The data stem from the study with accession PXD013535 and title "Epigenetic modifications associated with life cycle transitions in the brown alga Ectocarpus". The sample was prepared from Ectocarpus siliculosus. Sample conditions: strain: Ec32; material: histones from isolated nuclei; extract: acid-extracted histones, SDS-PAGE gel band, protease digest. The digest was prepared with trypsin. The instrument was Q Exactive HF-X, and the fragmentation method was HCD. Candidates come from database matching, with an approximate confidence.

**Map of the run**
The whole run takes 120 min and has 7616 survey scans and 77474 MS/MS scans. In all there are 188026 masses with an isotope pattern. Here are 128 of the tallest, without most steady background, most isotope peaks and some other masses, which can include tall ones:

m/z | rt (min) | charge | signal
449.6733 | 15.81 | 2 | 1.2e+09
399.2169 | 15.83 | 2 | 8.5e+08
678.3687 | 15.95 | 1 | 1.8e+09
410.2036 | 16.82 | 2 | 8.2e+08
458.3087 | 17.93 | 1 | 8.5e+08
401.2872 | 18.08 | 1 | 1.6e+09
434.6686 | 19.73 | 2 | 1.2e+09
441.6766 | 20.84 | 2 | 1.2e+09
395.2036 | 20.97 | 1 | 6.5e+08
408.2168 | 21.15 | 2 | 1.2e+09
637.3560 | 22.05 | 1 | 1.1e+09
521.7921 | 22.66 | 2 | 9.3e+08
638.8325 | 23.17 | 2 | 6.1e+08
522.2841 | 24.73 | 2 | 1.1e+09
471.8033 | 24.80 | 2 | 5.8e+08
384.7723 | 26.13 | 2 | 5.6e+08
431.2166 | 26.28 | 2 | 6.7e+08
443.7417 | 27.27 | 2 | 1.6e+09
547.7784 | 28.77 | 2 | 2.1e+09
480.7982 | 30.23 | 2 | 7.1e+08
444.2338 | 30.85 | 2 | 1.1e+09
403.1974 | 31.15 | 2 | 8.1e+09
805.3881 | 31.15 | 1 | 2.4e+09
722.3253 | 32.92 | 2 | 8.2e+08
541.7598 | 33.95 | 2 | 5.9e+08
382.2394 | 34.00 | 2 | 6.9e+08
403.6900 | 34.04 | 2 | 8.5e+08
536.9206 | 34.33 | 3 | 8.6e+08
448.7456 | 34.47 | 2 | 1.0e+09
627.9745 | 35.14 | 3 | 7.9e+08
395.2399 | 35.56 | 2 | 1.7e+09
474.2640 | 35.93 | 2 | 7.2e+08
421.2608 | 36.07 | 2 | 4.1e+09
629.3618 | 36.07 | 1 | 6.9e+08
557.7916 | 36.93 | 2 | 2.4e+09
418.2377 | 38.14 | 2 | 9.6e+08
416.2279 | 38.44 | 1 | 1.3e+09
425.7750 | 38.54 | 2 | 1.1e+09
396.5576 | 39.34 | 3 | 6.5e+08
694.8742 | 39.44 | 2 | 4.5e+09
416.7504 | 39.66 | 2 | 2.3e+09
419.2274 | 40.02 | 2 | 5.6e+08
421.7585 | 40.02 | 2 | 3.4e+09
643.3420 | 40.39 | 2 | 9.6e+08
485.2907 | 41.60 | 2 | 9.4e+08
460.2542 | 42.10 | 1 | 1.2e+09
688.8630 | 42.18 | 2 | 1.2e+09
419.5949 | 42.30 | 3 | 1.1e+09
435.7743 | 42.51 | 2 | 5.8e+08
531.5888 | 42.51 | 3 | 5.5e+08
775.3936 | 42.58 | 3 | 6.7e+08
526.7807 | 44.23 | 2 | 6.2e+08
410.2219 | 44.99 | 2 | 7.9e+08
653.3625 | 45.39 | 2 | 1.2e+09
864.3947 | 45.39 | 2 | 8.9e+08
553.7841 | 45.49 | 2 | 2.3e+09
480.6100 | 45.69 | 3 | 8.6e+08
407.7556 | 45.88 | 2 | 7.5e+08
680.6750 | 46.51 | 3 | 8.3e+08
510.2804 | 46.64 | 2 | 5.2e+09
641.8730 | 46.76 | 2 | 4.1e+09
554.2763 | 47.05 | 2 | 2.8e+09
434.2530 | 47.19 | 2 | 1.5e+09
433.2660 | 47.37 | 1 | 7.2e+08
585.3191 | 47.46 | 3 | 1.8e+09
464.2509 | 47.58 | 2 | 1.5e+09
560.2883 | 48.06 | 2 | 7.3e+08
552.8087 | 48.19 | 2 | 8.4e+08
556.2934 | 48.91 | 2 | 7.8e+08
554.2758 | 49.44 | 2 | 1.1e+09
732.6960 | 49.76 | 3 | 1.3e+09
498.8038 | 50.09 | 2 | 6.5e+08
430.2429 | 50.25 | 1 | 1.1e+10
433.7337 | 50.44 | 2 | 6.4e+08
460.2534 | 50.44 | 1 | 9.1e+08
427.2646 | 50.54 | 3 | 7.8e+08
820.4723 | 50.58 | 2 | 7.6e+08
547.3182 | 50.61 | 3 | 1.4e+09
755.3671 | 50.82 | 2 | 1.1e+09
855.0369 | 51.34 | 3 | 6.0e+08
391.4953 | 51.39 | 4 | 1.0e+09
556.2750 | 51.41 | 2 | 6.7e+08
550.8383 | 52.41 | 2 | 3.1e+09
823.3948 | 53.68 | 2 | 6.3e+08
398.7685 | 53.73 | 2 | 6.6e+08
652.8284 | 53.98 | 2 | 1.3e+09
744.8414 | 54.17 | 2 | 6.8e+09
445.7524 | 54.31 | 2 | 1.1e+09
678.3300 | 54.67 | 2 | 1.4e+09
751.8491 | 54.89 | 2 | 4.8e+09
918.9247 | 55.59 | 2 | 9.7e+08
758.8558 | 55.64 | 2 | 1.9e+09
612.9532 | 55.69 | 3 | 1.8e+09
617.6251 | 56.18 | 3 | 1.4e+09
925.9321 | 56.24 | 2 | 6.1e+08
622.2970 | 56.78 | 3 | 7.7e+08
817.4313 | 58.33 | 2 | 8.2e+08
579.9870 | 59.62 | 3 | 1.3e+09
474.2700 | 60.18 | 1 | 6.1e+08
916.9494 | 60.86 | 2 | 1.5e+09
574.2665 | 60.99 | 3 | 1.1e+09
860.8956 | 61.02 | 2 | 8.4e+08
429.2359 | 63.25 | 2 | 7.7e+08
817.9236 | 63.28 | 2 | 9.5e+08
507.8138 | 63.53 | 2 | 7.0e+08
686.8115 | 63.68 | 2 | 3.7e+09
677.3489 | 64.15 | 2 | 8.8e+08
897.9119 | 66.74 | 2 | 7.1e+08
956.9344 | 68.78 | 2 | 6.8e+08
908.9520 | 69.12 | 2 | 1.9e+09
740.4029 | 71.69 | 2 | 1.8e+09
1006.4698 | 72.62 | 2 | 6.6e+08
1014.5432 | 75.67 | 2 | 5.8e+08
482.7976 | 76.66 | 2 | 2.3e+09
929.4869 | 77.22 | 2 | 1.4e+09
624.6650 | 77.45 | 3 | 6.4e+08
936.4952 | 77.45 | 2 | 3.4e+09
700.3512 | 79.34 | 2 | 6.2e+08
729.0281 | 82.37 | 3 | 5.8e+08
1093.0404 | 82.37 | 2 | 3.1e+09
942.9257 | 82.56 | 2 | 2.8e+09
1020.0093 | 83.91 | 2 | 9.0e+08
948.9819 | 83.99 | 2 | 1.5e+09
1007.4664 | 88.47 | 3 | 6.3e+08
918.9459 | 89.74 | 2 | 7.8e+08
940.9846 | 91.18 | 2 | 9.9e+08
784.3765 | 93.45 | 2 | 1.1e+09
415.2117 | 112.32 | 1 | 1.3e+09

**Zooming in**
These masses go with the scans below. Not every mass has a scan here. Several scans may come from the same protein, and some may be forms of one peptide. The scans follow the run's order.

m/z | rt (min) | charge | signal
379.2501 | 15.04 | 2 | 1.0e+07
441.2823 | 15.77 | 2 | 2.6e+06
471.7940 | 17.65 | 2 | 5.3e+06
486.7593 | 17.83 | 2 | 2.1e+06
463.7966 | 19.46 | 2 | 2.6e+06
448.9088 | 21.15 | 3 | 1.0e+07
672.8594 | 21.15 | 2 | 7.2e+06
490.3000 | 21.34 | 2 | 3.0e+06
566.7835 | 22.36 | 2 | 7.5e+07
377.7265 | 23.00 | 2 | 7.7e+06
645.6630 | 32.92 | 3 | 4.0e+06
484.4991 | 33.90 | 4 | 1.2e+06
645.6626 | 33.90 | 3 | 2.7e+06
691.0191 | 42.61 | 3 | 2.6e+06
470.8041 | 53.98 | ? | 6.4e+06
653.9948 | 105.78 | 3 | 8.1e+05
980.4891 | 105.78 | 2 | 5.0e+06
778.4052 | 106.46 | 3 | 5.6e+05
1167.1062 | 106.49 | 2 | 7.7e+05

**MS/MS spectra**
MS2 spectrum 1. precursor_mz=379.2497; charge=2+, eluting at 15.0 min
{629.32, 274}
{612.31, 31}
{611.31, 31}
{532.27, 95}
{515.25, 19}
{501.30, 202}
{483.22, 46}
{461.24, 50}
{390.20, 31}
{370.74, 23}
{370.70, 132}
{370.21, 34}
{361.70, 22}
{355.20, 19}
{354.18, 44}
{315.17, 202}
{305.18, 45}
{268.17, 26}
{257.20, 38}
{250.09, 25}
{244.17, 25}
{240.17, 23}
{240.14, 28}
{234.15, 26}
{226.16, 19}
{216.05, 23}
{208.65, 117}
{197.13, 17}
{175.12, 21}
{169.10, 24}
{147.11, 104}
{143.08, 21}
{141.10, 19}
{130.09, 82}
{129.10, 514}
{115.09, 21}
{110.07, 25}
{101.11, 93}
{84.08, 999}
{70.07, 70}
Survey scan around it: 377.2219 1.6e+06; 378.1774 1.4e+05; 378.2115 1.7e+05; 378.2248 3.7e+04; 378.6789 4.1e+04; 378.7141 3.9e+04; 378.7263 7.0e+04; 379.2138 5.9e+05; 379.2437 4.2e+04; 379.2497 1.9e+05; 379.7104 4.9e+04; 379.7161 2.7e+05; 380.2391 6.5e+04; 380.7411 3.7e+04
Explained peaks: [(147.11, "y1 +K"), (234.15, "y2 +S"), (305.18, "y3 +A"), (501.30, "y5 +PV"), (257.20, "b2 +KK"), (129.10, "y1-H2O"), (130.09, "y1-NH3"), (240.17, "b2-NH3"), (101.11, "a1"), (70.07, "imm P"), (84.08, "imm K-NH3")]
First choice: KKPVASK 0.75

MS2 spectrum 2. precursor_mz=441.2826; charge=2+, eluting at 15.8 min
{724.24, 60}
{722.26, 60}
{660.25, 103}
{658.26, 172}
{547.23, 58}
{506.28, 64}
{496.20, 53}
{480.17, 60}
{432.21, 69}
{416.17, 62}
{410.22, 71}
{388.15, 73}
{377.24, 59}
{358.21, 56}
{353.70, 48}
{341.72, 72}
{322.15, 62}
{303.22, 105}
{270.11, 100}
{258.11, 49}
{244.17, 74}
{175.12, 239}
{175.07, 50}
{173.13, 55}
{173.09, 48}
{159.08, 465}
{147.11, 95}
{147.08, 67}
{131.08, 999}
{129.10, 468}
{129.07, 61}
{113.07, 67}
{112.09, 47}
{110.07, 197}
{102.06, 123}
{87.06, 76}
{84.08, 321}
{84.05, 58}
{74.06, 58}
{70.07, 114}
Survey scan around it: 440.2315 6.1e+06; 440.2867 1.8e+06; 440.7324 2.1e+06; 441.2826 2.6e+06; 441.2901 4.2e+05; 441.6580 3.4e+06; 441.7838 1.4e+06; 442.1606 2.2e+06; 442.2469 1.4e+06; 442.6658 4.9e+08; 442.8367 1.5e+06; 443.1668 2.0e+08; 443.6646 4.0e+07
Explained peaks: [(147.11, "y1 +K"), (244.17, "y2 +P"), (341.72, "y7++"), (129.10, "y1-H2O"), (70.07, "imm P"), (84.08, "imm K-NH3")]
First choice: AKPAAAKPK 0.55

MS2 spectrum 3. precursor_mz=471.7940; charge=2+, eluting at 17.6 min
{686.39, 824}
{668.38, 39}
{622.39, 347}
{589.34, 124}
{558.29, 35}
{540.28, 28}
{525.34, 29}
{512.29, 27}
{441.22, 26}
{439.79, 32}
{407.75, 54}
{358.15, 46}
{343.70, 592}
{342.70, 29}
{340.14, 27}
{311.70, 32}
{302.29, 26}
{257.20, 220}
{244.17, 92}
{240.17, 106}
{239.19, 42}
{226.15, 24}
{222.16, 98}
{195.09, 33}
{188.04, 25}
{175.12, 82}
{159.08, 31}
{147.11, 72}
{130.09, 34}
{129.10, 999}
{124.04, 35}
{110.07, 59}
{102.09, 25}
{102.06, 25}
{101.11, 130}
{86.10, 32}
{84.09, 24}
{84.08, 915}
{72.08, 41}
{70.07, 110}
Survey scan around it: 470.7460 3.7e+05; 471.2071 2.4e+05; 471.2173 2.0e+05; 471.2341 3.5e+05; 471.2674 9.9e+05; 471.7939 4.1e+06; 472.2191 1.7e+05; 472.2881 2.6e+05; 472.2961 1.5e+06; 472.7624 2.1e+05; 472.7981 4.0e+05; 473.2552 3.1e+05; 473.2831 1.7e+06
Explained peaks: [(147.11, "y1 +K"), (589.34, "y5"), (686.39, "y6 +P"), (343.70, "y6++"), (407.75, "y7++ +K"), (257.20, "b2 +KK"), (226.15, "b4++ +PP"), (129.10, "y1-H2O"), (130.09, "y1-NH3"), (622.39, "y6-CH4SO"), (311.70, "y6-CH4SO++"), (239.19, "b2-H2O"), (240.17, "b2-NH3"), (101.11, "a1"), (439.79, "prec-CH4SO++"), (441.22, "PPVM(+15.99) internal"), (540.28, "PPVM(+15.99)V internal"), (70.07, "imm P"), (72.08, "imm V"), (84.08, "imm K-NH3")]
First choice: KKPPVM(+15.99)VK 0.99

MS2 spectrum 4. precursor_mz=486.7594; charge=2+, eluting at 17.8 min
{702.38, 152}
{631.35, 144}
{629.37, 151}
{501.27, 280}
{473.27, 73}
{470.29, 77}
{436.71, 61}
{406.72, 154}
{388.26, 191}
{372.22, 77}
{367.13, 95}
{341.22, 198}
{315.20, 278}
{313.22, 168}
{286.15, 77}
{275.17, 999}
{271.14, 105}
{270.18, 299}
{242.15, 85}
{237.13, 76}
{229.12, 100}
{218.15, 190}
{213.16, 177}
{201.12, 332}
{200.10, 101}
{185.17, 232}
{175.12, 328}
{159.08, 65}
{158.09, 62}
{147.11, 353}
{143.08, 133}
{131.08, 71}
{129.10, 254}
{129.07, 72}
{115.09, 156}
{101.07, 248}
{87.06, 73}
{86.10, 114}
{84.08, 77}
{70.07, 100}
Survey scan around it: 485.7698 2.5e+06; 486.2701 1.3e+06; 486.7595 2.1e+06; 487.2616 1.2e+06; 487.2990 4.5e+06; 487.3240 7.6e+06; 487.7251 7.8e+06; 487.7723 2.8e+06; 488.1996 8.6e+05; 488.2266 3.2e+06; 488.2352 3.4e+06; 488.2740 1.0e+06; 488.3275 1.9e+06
Explained peaks: [(147.11, "y1 +K"), (218.15, "y2 +A"), (315.20, "y3 +P"), (473.27, "y5 +SA"), (631.35, "y7 +SA"), (702.38, "y8 +A"), (143.08, "b2 +AA"), (271.14, "b3 +Q"), (129.10, "y1-H2O"), (201.12, "y2-NH3"), (406.72, "y9-H2O++"), (115.09, "a2"), (70.07, "imm P"), (84.08, "imm K-NH3"), (101.07, "imm Q")]
First choice: AAQASASAPAK 0.99

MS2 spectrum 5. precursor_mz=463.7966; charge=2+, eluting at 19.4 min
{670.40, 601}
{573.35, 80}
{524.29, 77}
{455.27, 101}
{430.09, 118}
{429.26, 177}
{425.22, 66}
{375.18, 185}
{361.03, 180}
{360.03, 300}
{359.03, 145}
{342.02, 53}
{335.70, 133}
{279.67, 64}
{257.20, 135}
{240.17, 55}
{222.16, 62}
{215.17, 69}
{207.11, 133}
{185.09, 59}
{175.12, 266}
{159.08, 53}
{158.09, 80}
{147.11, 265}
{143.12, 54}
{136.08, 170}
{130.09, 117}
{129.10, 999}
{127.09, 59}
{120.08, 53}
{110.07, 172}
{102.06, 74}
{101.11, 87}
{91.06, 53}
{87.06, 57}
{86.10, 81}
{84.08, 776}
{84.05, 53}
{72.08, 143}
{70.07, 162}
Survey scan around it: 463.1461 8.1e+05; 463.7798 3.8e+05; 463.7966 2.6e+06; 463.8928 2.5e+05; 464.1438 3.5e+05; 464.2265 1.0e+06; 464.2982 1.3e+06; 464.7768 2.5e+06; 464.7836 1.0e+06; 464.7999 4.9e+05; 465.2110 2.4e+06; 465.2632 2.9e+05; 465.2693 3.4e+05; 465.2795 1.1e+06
Relative to scan 3, this peptide measures about 15.99 Da lighter. Shared peaks include scan 3's b2 and y1. Moved by the same mass, divided by the ion's charge: that scan's y5 to 573.35, y6 to 670.40, y6++ to 335.70.
Explained peaks: [(147.11, "y1 +K"), (573.35, "y5"), (670.40, "y6 +P"), (335.70, "y6++"), (257.20, "b2 +KK"), (129.10, "y1-H2O"), (130.09, "y1-NH3"), (240.17, "b2-NH3"), (101.11, "a1"), (425.22, "PPVM internal"), (524.29, "PPVMV internal"), (70.07, "imm P"), (72.08, "imm V"), (84.08, "imm K-NH3")]
First choice: KKPPVMVK 0.90

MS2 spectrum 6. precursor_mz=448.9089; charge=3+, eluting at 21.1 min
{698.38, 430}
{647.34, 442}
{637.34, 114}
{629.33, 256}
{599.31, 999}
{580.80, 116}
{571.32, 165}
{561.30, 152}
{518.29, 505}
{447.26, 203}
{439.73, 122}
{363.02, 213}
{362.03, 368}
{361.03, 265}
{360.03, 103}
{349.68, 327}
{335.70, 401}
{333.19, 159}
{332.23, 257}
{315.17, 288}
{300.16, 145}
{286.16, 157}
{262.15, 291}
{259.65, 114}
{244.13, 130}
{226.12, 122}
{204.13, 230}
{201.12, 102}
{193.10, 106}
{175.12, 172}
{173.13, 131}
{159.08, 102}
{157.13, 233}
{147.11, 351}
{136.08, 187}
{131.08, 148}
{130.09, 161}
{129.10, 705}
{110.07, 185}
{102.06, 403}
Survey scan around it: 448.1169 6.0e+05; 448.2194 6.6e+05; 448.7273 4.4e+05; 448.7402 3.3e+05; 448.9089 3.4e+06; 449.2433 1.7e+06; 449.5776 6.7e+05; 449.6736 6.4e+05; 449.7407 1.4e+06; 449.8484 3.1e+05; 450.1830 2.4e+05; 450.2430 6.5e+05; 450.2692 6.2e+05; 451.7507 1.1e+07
Explained peaks: [(147.11, "y1 +K"), (204.13, "y2 +G"), (332.23, "y3 +K"), (447.26, "y4 +D"), (518.29, "y5 +A"), (259.65, "y5++"), (647.34, "y6 +E"), (580.80, "y10++"), (637.34, "y11++ +L"), (599.31, "b5"), (300.16, "b5++"), (698.38, "b6 +V"), (129.10, "y1-H2O"), (130.09, "y1-NH3"), (629.33, "y6-H2O"), (315.17, "y6-H2O++"), (157.13, "a2"), (571.32, "a5"), (244.13, "DK internal"), (102.06, "imm E")]
First choice: ALREEVEADKGK 0.99

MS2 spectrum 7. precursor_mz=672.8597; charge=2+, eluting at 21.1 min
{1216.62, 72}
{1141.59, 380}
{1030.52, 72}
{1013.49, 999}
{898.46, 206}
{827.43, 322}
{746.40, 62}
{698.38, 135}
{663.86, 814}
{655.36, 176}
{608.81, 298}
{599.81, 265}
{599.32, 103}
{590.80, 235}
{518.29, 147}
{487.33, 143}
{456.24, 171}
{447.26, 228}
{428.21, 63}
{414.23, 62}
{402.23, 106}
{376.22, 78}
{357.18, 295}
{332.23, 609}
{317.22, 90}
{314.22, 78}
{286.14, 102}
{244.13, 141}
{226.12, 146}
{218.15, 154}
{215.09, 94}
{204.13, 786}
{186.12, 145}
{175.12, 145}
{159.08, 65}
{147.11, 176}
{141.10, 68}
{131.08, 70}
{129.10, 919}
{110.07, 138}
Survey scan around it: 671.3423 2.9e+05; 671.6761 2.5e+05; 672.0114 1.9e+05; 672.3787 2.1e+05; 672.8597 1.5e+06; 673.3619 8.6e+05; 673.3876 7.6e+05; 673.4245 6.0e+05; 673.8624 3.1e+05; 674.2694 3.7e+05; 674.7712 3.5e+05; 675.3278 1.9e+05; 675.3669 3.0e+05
Same neutral mass as scan 6, in a different charge state and at about the same time. Recurring here: that scan's b5, b6, y1, y2, y3, y4 and y5.
Explained peaks: [(147.11, "y1 +K"), (204.13, "y2 +G"), (332.23, "y3 +K"), (447.26, "y4 +D"), (518.29, "y5 +A"), (746.40, "y7 +VE"), (599.32, "b5"), (698.38, "b6 +V"), (827.43, "b7 +E"), (898.46, "b8 +A"), (1013.49, "b9 +D"), (1141.59, "b10 +K"), (599.81, "b11++ +G"), (129.10, "y1-H2O"), (186.12, "y2-H2O"), (314.22, "y3-H2O"), (590.80, "b11-H2O++"), (663.86, "prec-H2O++"), (244.13, "DK internal")]
First choice: ALREEVEADKGK 0.99

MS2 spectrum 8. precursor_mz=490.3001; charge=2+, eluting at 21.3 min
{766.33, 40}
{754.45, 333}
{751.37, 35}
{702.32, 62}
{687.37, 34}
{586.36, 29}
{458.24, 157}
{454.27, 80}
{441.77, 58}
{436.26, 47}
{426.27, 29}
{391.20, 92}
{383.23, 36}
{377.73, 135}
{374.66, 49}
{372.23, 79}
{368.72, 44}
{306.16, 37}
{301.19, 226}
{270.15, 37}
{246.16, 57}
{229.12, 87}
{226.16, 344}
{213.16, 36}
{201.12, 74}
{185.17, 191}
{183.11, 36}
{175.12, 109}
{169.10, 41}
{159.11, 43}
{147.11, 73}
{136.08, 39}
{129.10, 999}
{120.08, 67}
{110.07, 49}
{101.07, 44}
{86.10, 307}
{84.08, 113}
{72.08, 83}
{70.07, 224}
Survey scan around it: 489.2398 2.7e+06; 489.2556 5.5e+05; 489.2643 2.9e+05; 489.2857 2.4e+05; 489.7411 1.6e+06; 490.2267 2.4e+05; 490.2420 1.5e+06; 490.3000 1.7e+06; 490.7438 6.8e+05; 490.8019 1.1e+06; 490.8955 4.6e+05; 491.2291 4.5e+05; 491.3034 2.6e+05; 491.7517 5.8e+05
Explained peaks: [(147.11, "y1 +K"), (301.19, "y3 +PG"), (372.23, "y4 +A"), (586.36, "y6 +TI"), (754.45, "y8 +PA"), (377.73, "y8++"), (441.77, "y9++ +K"), (226.16, "b2 +PK"), (129.10, "y1-H2O"), (368.72, "y8-H2O++"), (270.15, "PAT internal"), (383.23, "PATI internal"), (454.27, "PATIA internal"), (70.07, "imm P"), (84.08, "imm K-NH3"), (86.10, "imm L/I")]
First choice: PKPATIAPGK 0.99

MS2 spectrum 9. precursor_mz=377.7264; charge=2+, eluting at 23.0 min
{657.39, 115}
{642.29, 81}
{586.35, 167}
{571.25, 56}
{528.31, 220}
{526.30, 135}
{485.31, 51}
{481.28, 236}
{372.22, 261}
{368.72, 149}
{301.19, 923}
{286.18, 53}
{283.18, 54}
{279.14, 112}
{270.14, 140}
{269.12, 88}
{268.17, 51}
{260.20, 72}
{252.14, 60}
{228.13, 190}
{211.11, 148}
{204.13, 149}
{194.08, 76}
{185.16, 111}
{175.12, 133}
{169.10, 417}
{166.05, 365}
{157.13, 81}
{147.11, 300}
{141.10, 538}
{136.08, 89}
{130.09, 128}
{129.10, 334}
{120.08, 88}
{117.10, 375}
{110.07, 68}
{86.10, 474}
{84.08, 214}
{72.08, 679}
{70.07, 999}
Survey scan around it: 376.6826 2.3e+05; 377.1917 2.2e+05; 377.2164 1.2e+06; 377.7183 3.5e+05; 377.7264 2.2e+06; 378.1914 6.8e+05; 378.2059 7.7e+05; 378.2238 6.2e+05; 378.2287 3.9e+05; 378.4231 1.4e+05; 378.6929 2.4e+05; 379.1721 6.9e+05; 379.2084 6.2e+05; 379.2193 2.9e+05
Relative to scan 8, this peptide measures about 225.15 Da lighter. Recurring here: that scan's y1, y3, y4 and y6.
Explained peaks: [(147.11, "y1 +K"), (204.13, "y2 +G"), (301.19, "y3 +P"), (372.22, "y4 +A"), (485.31, "y5 +I"), (586.35, "y6 +T"), (657.39, "y7 +A"), (169.10, "b2 +PA"), (270.14, "b3 +T"), (129.10, "y1-H2O"), (130.09, "y1-NH3"), (283.18, "y3-H2O"), (252.14, "b3-H2O"), (141.10, "a2"), (368.72, "prec-H2O++"), (268.17, "ATI-H2O internal"), (286.18, "ATI internal"), (70.07, "imm P"), (84.08, "imm K-NH3"), (86.10, "imm L/I")]
First choice: PATIAPGK 0.99

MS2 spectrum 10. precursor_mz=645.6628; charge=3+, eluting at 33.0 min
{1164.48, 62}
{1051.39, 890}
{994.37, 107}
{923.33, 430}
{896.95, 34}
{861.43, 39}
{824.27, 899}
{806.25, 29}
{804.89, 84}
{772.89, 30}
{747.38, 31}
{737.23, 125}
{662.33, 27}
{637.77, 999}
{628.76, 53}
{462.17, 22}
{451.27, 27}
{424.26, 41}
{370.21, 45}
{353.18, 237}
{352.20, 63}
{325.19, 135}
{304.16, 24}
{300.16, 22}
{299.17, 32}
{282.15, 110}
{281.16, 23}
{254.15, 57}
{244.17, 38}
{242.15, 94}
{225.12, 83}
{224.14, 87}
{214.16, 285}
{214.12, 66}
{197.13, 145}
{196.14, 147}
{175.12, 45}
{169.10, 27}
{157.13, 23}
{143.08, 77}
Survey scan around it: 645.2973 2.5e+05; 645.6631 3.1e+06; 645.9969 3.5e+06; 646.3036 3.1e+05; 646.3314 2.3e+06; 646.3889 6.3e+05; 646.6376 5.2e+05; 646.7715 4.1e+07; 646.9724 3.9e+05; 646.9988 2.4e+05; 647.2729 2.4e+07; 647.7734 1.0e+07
Explained peaks: [(244.17, "y2 +PK"), (662.33, "y6"), (747.38, "y13++"), (804.89, "y14++ +D"), (861.43, "y15++ +L"), (896.95, "y16++ +A"), (143.08, "b2 +AA"), (214.12, "b3 +A"), (772.89, "y14-CH4SO++")]
First choice: AAALDAVKEEM(+15.99)KETTSPK 0.90

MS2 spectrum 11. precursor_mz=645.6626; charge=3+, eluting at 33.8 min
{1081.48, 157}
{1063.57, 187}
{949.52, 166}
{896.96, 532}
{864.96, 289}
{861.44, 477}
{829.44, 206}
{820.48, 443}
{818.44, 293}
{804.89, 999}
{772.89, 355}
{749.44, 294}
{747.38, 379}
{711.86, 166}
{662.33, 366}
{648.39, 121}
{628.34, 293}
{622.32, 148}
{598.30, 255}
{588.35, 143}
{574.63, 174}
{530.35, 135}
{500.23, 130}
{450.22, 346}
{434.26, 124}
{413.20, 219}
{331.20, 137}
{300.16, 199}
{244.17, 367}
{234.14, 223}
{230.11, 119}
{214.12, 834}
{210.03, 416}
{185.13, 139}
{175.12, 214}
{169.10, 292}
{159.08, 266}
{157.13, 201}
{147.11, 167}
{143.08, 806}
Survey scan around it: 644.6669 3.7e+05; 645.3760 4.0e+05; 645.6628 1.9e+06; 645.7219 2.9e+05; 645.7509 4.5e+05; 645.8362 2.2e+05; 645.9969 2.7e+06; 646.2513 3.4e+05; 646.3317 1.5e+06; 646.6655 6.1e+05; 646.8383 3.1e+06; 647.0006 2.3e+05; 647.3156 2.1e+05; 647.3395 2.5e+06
Same precursor as scan 10. The peaks in common include scan 10's b2, b3, y2, y6, y13++, y14++, y15++ and y16++.
Explained peaks: [(147.11, "y1 +K"), (244.17, "y2 +P"), (331.20, "y3 +S"), (662.33, "y6 +ETT"), (711.86, "y12++"), (747.38, "y13++ +A"), (804.89, "y14++ +D"), (861.44, "y15++ +L"), (574.63, "y15+++"), (896.96, "y16++ +A"), (598.30, "y16+++"), (143.08, "b2 +AA"), (214.12, "b3 +A"), (772.89, "y14-CH4SO++"), (829.44, "y15-CH4SO++"), (864.96, "y16-CH4SO++"), (157.13, "AL-CO internal"), (185.13, "AL internal"), (300.16, "ALD internal")]
First choice: AAALDAVKEEM(+15.99)KETTSPK 0.99

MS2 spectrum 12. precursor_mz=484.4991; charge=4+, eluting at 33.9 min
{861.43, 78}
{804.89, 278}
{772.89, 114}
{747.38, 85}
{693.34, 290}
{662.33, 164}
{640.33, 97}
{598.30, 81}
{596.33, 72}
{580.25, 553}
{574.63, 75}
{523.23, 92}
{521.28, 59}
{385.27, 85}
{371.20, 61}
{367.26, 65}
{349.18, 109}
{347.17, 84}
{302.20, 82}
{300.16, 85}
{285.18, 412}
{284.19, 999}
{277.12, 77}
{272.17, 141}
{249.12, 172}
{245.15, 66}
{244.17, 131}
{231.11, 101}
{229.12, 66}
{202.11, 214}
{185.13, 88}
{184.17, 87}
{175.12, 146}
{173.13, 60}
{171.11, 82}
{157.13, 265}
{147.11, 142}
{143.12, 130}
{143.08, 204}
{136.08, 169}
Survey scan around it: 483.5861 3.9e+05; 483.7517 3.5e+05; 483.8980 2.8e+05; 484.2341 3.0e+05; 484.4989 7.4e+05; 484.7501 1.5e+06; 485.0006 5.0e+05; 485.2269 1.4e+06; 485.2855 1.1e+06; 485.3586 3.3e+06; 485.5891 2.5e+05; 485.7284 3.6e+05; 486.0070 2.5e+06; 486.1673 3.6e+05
Same neutral mass as scan 10, at another charge. Shared peaks include that scan's b2, y2, y6, y13++, y14++ and y15++.
Explained peaks: [(147.11, "y1 +K"), (244.17, "y2 +P"), (662.33, "y6"), (747.38, "y13++"), (804.89, "y14++ +D"), (861.43, "y15++ +L"), (574.63, "y15+++"), (598.30, "y16+++ +A"), (143.08, "b2 +AA"), (772.89, "y14-CH4SO++"), (693.34, "b13-NH3++"), (300.16, "ALD internal")]
First choice: AAALDAVKEEM(+15.99)KETTSPK 0.90

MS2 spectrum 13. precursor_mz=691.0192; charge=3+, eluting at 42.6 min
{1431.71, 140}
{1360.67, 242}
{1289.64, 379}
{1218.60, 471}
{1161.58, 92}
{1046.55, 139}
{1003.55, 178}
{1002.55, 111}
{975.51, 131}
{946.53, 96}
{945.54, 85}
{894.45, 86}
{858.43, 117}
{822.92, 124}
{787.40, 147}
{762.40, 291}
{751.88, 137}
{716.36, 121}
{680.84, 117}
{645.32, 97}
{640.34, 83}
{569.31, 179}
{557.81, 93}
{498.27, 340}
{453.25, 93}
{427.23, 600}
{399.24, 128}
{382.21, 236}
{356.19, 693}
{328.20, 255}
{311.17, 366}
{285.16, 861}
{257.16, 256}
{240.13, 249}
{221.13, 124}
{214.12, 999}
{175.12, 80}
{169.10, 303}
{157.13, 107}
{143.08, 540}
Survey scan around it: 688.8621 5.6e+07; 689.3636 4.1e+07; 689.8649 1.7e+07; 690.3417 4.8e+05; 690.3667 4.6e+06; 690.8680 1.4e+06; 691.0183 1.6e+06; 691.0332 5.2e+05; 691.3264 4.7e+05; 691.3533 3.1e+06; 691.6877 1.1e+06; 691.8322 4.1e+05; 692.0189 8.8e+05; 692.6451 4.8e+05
Explained peaks: [(762.40, "y7"), (975.51, "y9 +NV"), (1046.55, "y10 +A"), (1161.58, "y11 +D"), (1218.60, "y12 +G"), (1289.64, "y13 +A"), (645.32, "y13++"), (1360.67, "y14 +A"), (680.84, "y14++"), (1431.71, "y15 +A"), (716.36, "y15++"), (751.88, "y16++ +A"), (787.40, "y17++ +A"), (822.92, "y18++ +A"), (858.43, "y19++ +A"), (143.08, "b2 +AA"), (214.12, "b3 +A"), (285.16, "b4 +A"), (356.19, "b5 +A"), (427.23, "b6 +A"), (498.27, "b7 +A"), (569.31, "b8 +A"), (640.34, "b9 +A"), (257.16, "a4"), (328.20, "a5"), (399.24, "a6")]
First choice: AAAAAAAAAAAAGDANVSAEEAKK 0.99

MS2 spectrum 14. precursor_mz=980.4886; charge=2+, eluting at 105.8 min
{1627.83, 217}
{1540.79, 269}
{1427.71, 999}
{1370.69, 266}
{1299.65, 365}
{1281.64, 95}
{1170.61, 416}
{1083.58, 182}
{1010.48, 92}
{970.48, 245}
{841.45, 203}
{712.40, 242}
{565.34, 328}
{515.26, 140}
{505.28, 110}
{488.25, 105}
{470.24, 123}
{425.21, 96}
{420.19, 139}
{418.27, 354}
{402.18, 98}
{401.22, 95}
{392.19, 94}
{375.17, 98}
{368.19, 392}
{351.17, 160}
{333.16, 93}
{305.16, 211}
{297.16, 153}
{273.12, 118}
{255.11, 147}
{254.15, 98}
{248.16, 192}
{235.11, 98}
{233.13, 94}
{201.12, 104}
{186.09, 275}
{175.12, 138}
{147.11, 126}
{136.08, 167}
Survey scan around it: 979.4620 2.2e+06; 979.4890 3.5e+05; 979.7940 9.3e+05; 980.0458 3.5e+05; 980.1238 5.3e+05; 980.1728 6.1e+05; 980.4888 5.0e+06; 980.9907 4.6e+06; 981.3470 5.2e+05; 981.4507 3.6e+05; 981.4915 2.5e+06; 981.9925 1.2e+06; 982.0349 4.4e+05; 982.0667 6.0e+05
Explained peaks: [(147.11, "y1 +K"), (248.16, "y2 +T"), (418.27, "y4 +GL"), (565.34, "y5 +F"), (712.40, "y6 +F"), (841.45, "y7 +E"), (970.48, "y8 +E"), (1083.58, "y9 +L"), (1170.61, "y10 +S"), (1299.65, "y11 +E"), (1370.69, "y12 +A"), (1427.71, "y13 +G"), (1540.79, "y14 +L"), (1627.83, "y15 +S"), (186.09, "b3 +GGA"), (333.16, "b4 +F"), (420.19, "b5 +S"), (1281.64, "y11-H2O"), (402.18, "b5-H2O"), (515.26, "b6-H2O"), (305.16, "a4"), (392.19, "a5"), (201.12, "SL internal"), (235.11, "FS internal")]
First choice: GGAFSLGAESLEEFFGLTK 0.99

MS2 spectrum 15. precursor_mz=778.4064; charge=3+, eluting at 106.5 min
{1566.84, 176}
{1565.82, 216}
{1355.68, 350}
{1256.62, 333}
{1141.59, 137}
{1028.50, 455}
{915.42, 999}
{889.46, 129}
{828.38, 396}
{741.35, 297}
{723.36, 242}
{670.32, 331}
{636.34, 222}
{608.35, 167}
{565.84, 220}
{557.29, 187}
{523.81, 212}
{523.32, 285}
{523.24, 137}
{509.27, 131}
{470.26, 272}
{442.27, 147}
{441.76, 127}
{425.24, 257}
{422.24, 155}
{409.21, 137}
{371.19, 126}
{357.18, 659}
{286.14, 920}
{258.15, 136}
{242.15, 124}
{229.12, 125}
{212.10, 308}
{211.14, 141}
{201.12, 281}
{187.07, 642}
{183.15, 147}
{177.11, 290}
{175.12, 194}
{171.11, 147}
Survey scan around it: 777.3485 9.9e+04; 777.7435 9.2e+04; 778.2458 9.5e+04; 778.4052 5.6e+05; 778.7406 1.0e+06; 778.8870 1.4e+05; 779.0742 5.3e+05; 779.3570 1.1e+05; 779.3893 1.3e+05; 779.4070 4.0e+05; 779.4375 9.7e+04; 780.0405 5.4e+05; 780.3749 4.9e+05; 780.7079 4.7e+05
Explained peaks: [(409.21, "y3 +FDK"), (523.24, "y4 +N"), (670.32, "y5 +F"), (741.35, "y6 +A"), (828.38, "y7 +S"), (915.42, "y8 +S"), (1028.50, "y9 +L"), (1141.59, "y10 +L"), (1256.62, "y11 +D"), (1355.68, "y12 +V"), (1565.82, "y14 +PI"), (187.07, "b2 +DA"), (286.14, "b3 +V"), (357.18, "b4 +A"), (470.26, "b5 +L"), (557.29, "b6 +S"), (636.34, "b7-H2O"), (258.15, "a3"), (442.27, "a5"), (171.11, "AV internal"), (183.15, "PI-CO internal"), (201.12, "LS internal"), (211.14, "PI internal"), (212.10, "PN internal"), (229.12, "DL internal"), (242.15, "AVA internal"), (422.24, "PNPI internal"), (425.24, "PIVD internal")]
First choice: DAVALSPNPIVDLLSSAFNFDK 0.99

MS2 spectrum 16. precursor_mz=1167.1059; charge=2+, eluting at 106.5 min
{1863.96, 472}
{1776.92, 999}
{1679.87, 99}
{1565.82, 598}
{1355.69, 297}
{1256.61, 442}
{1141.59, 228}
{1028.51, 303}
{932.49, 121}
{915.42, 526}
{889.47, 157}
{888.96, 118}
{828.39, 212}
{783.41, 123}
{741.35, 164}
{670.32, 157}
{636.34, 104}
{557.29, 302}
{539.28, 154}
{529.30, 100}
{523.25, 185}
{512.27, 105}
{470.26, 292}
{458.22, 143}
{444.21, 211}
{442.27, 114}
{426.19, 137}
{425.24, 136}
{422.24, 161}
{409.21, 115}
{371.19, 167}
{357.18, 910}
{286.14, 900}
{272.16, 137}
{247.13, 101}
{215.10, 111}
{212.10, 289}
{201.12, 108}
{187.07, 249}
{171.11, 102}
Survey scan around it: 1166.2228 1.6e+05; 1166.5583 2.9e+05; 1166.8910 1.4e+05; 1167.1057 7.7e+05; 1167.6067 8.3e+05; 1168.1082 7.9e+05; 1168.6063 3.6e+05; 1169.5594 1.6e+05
Same neutral mass as scan 15, at another charge and at about the same time. Shared peaks include that scan's y6, y7, y8, y9, y10, y11, y12 and y14.
Explained peaks: [(409.21, "y3 +FDK"), (523.25, "y4 +N"), (670.32, "y5 +F"), (741.35, "y6 +A"), (828.39, "y7 +S"), (915.42, "y8 +S"), (1028.51, "y9 +L"), (1141.59, "y10 +L"), (1256.61, "y11 +D"), (1355.69, "y12 +V"), (1565.82, "y14 +PI"), (783.41, "y14++"), (1679.87, "y15 +N"), (1776.92, "y16 +P"), (888.96, "y16++"), (1863.96, "y17 +S"), (932.49, "y17++"), (187.07, "b2 +DA"), (286.14, "b3 +V"), (357.18, "b4 +A"), (470.26, "b5 +L"), (557.29, "b6 +S"), (539.28, "b6-H2O"), (636.34, "b7-H2O"), (442.27, "a5"), (529.30, "a6"), (171.11, "AV internal"), (201.12, "LS internal"), (212.10, "PN internal"), (215.10, "VD internal"), (272.16, "ALS internal"), (422.24, "PNPI internal"), (425.24, "PIVD internal"), (889.47, "y16++ iso1")]
First choice: DAVALSPNPIVDLLSSAFNFDK 0.99

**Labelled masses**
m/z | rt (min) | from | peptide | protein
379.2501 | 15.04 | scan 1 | KKPVASK (uncertain) | ZNF598/HEL2 PAH domain-containing protein (D7G5E7), if the peptide is right
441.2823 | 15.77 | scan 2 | AKPAAAKPK (uncertain) | -
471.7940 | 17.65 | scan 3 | KKPPVM(+15.99)VK | ZNF598/HEL2 PAH domain-containing protein (D7G5E7)
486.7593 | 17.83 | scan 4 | AAQASASAPAK | ZNF598/HEL2 PAH domain-containing protein (D7G5E7)
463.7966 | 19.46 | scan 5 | KKPPVMVK | ZNF598/HEL2 PAH domain-containing protein (D7G5E7)
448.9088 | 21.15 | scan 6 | ALREEVEADKGK | ZNF598/HEL2 PAH domain-containing protein (D7G5E7)
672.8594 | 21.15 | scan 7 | ALREEVEADKGK | ZNF598/HEL2 PAH domain-containing protein (D7G5E7)
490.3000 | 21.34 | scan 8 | PKPATIAPGK | ZNF598/HEL2 PAH domain-containing protein (D7G5E7)
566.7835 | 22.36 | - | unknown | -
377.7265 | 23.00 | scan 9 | PATIAPGK | ZNF598/HEL2 PAH domain-containing protein (D7G5E7)
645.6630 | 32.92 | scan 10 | AAALDAVKEEM(+15.99)KETTSPK | ZNF598/HEL2 PAH domain-containing protein (D7G5E7)
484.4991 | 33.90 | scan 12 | AAALDAVKEEM(+15.99)KETTSPK | ZNF598/HEL2 PAH domain-containing protein (D7G5E7)
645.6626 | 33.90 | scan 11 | AAALDAVKEEM(+15.99)KETTSPK | ZNF598/HEL2 PAH domain-containing protein (D7G5E7)
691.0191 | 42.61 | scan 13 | AAAAAAAAAAAAGDANVSAEEAKK | ZNF598/HEL2 PAH domain-containing protein (D7G5E7)
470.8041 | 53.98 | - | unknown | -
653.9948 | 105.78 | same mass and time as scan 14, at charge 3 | GGAFSLGAESLEEFFGLTK | ZNF598/HEL2 PAH domain-containing protein (D7G5E7)
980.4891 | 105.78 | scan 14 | GGAFSLGAESLEEFFGLTK | ZNF598/HEL2 PAH domain-containing protein (D7G5E7)
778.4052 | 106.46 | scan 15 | DAVALSPNPIVDLLSSAFNFDK | ZNF598/HEL2 PAH domain-containing protein (D7G5E7)
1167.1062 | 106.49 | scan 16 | DAVALSPNPIVDLLSSAFNFDK | ZNF598/HEL2 PAH domain-containing protein (D7G5E7)

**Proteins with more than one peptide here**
- Scans 3, 4, 5, 6, 7, 8, 9, 10, 11, 12, 13, 14, 15 and 16: 9 peptides of ZNF598/HEL2 PAH domain-containing protein (Esi_0638_0005, D7G5E7). These scans cover residues 131-140, 153-160, 178-189, 228-246, 301-311, 321-344, 352-373 and 394-411 of its 1003 residues. Scan 1 may belong here too.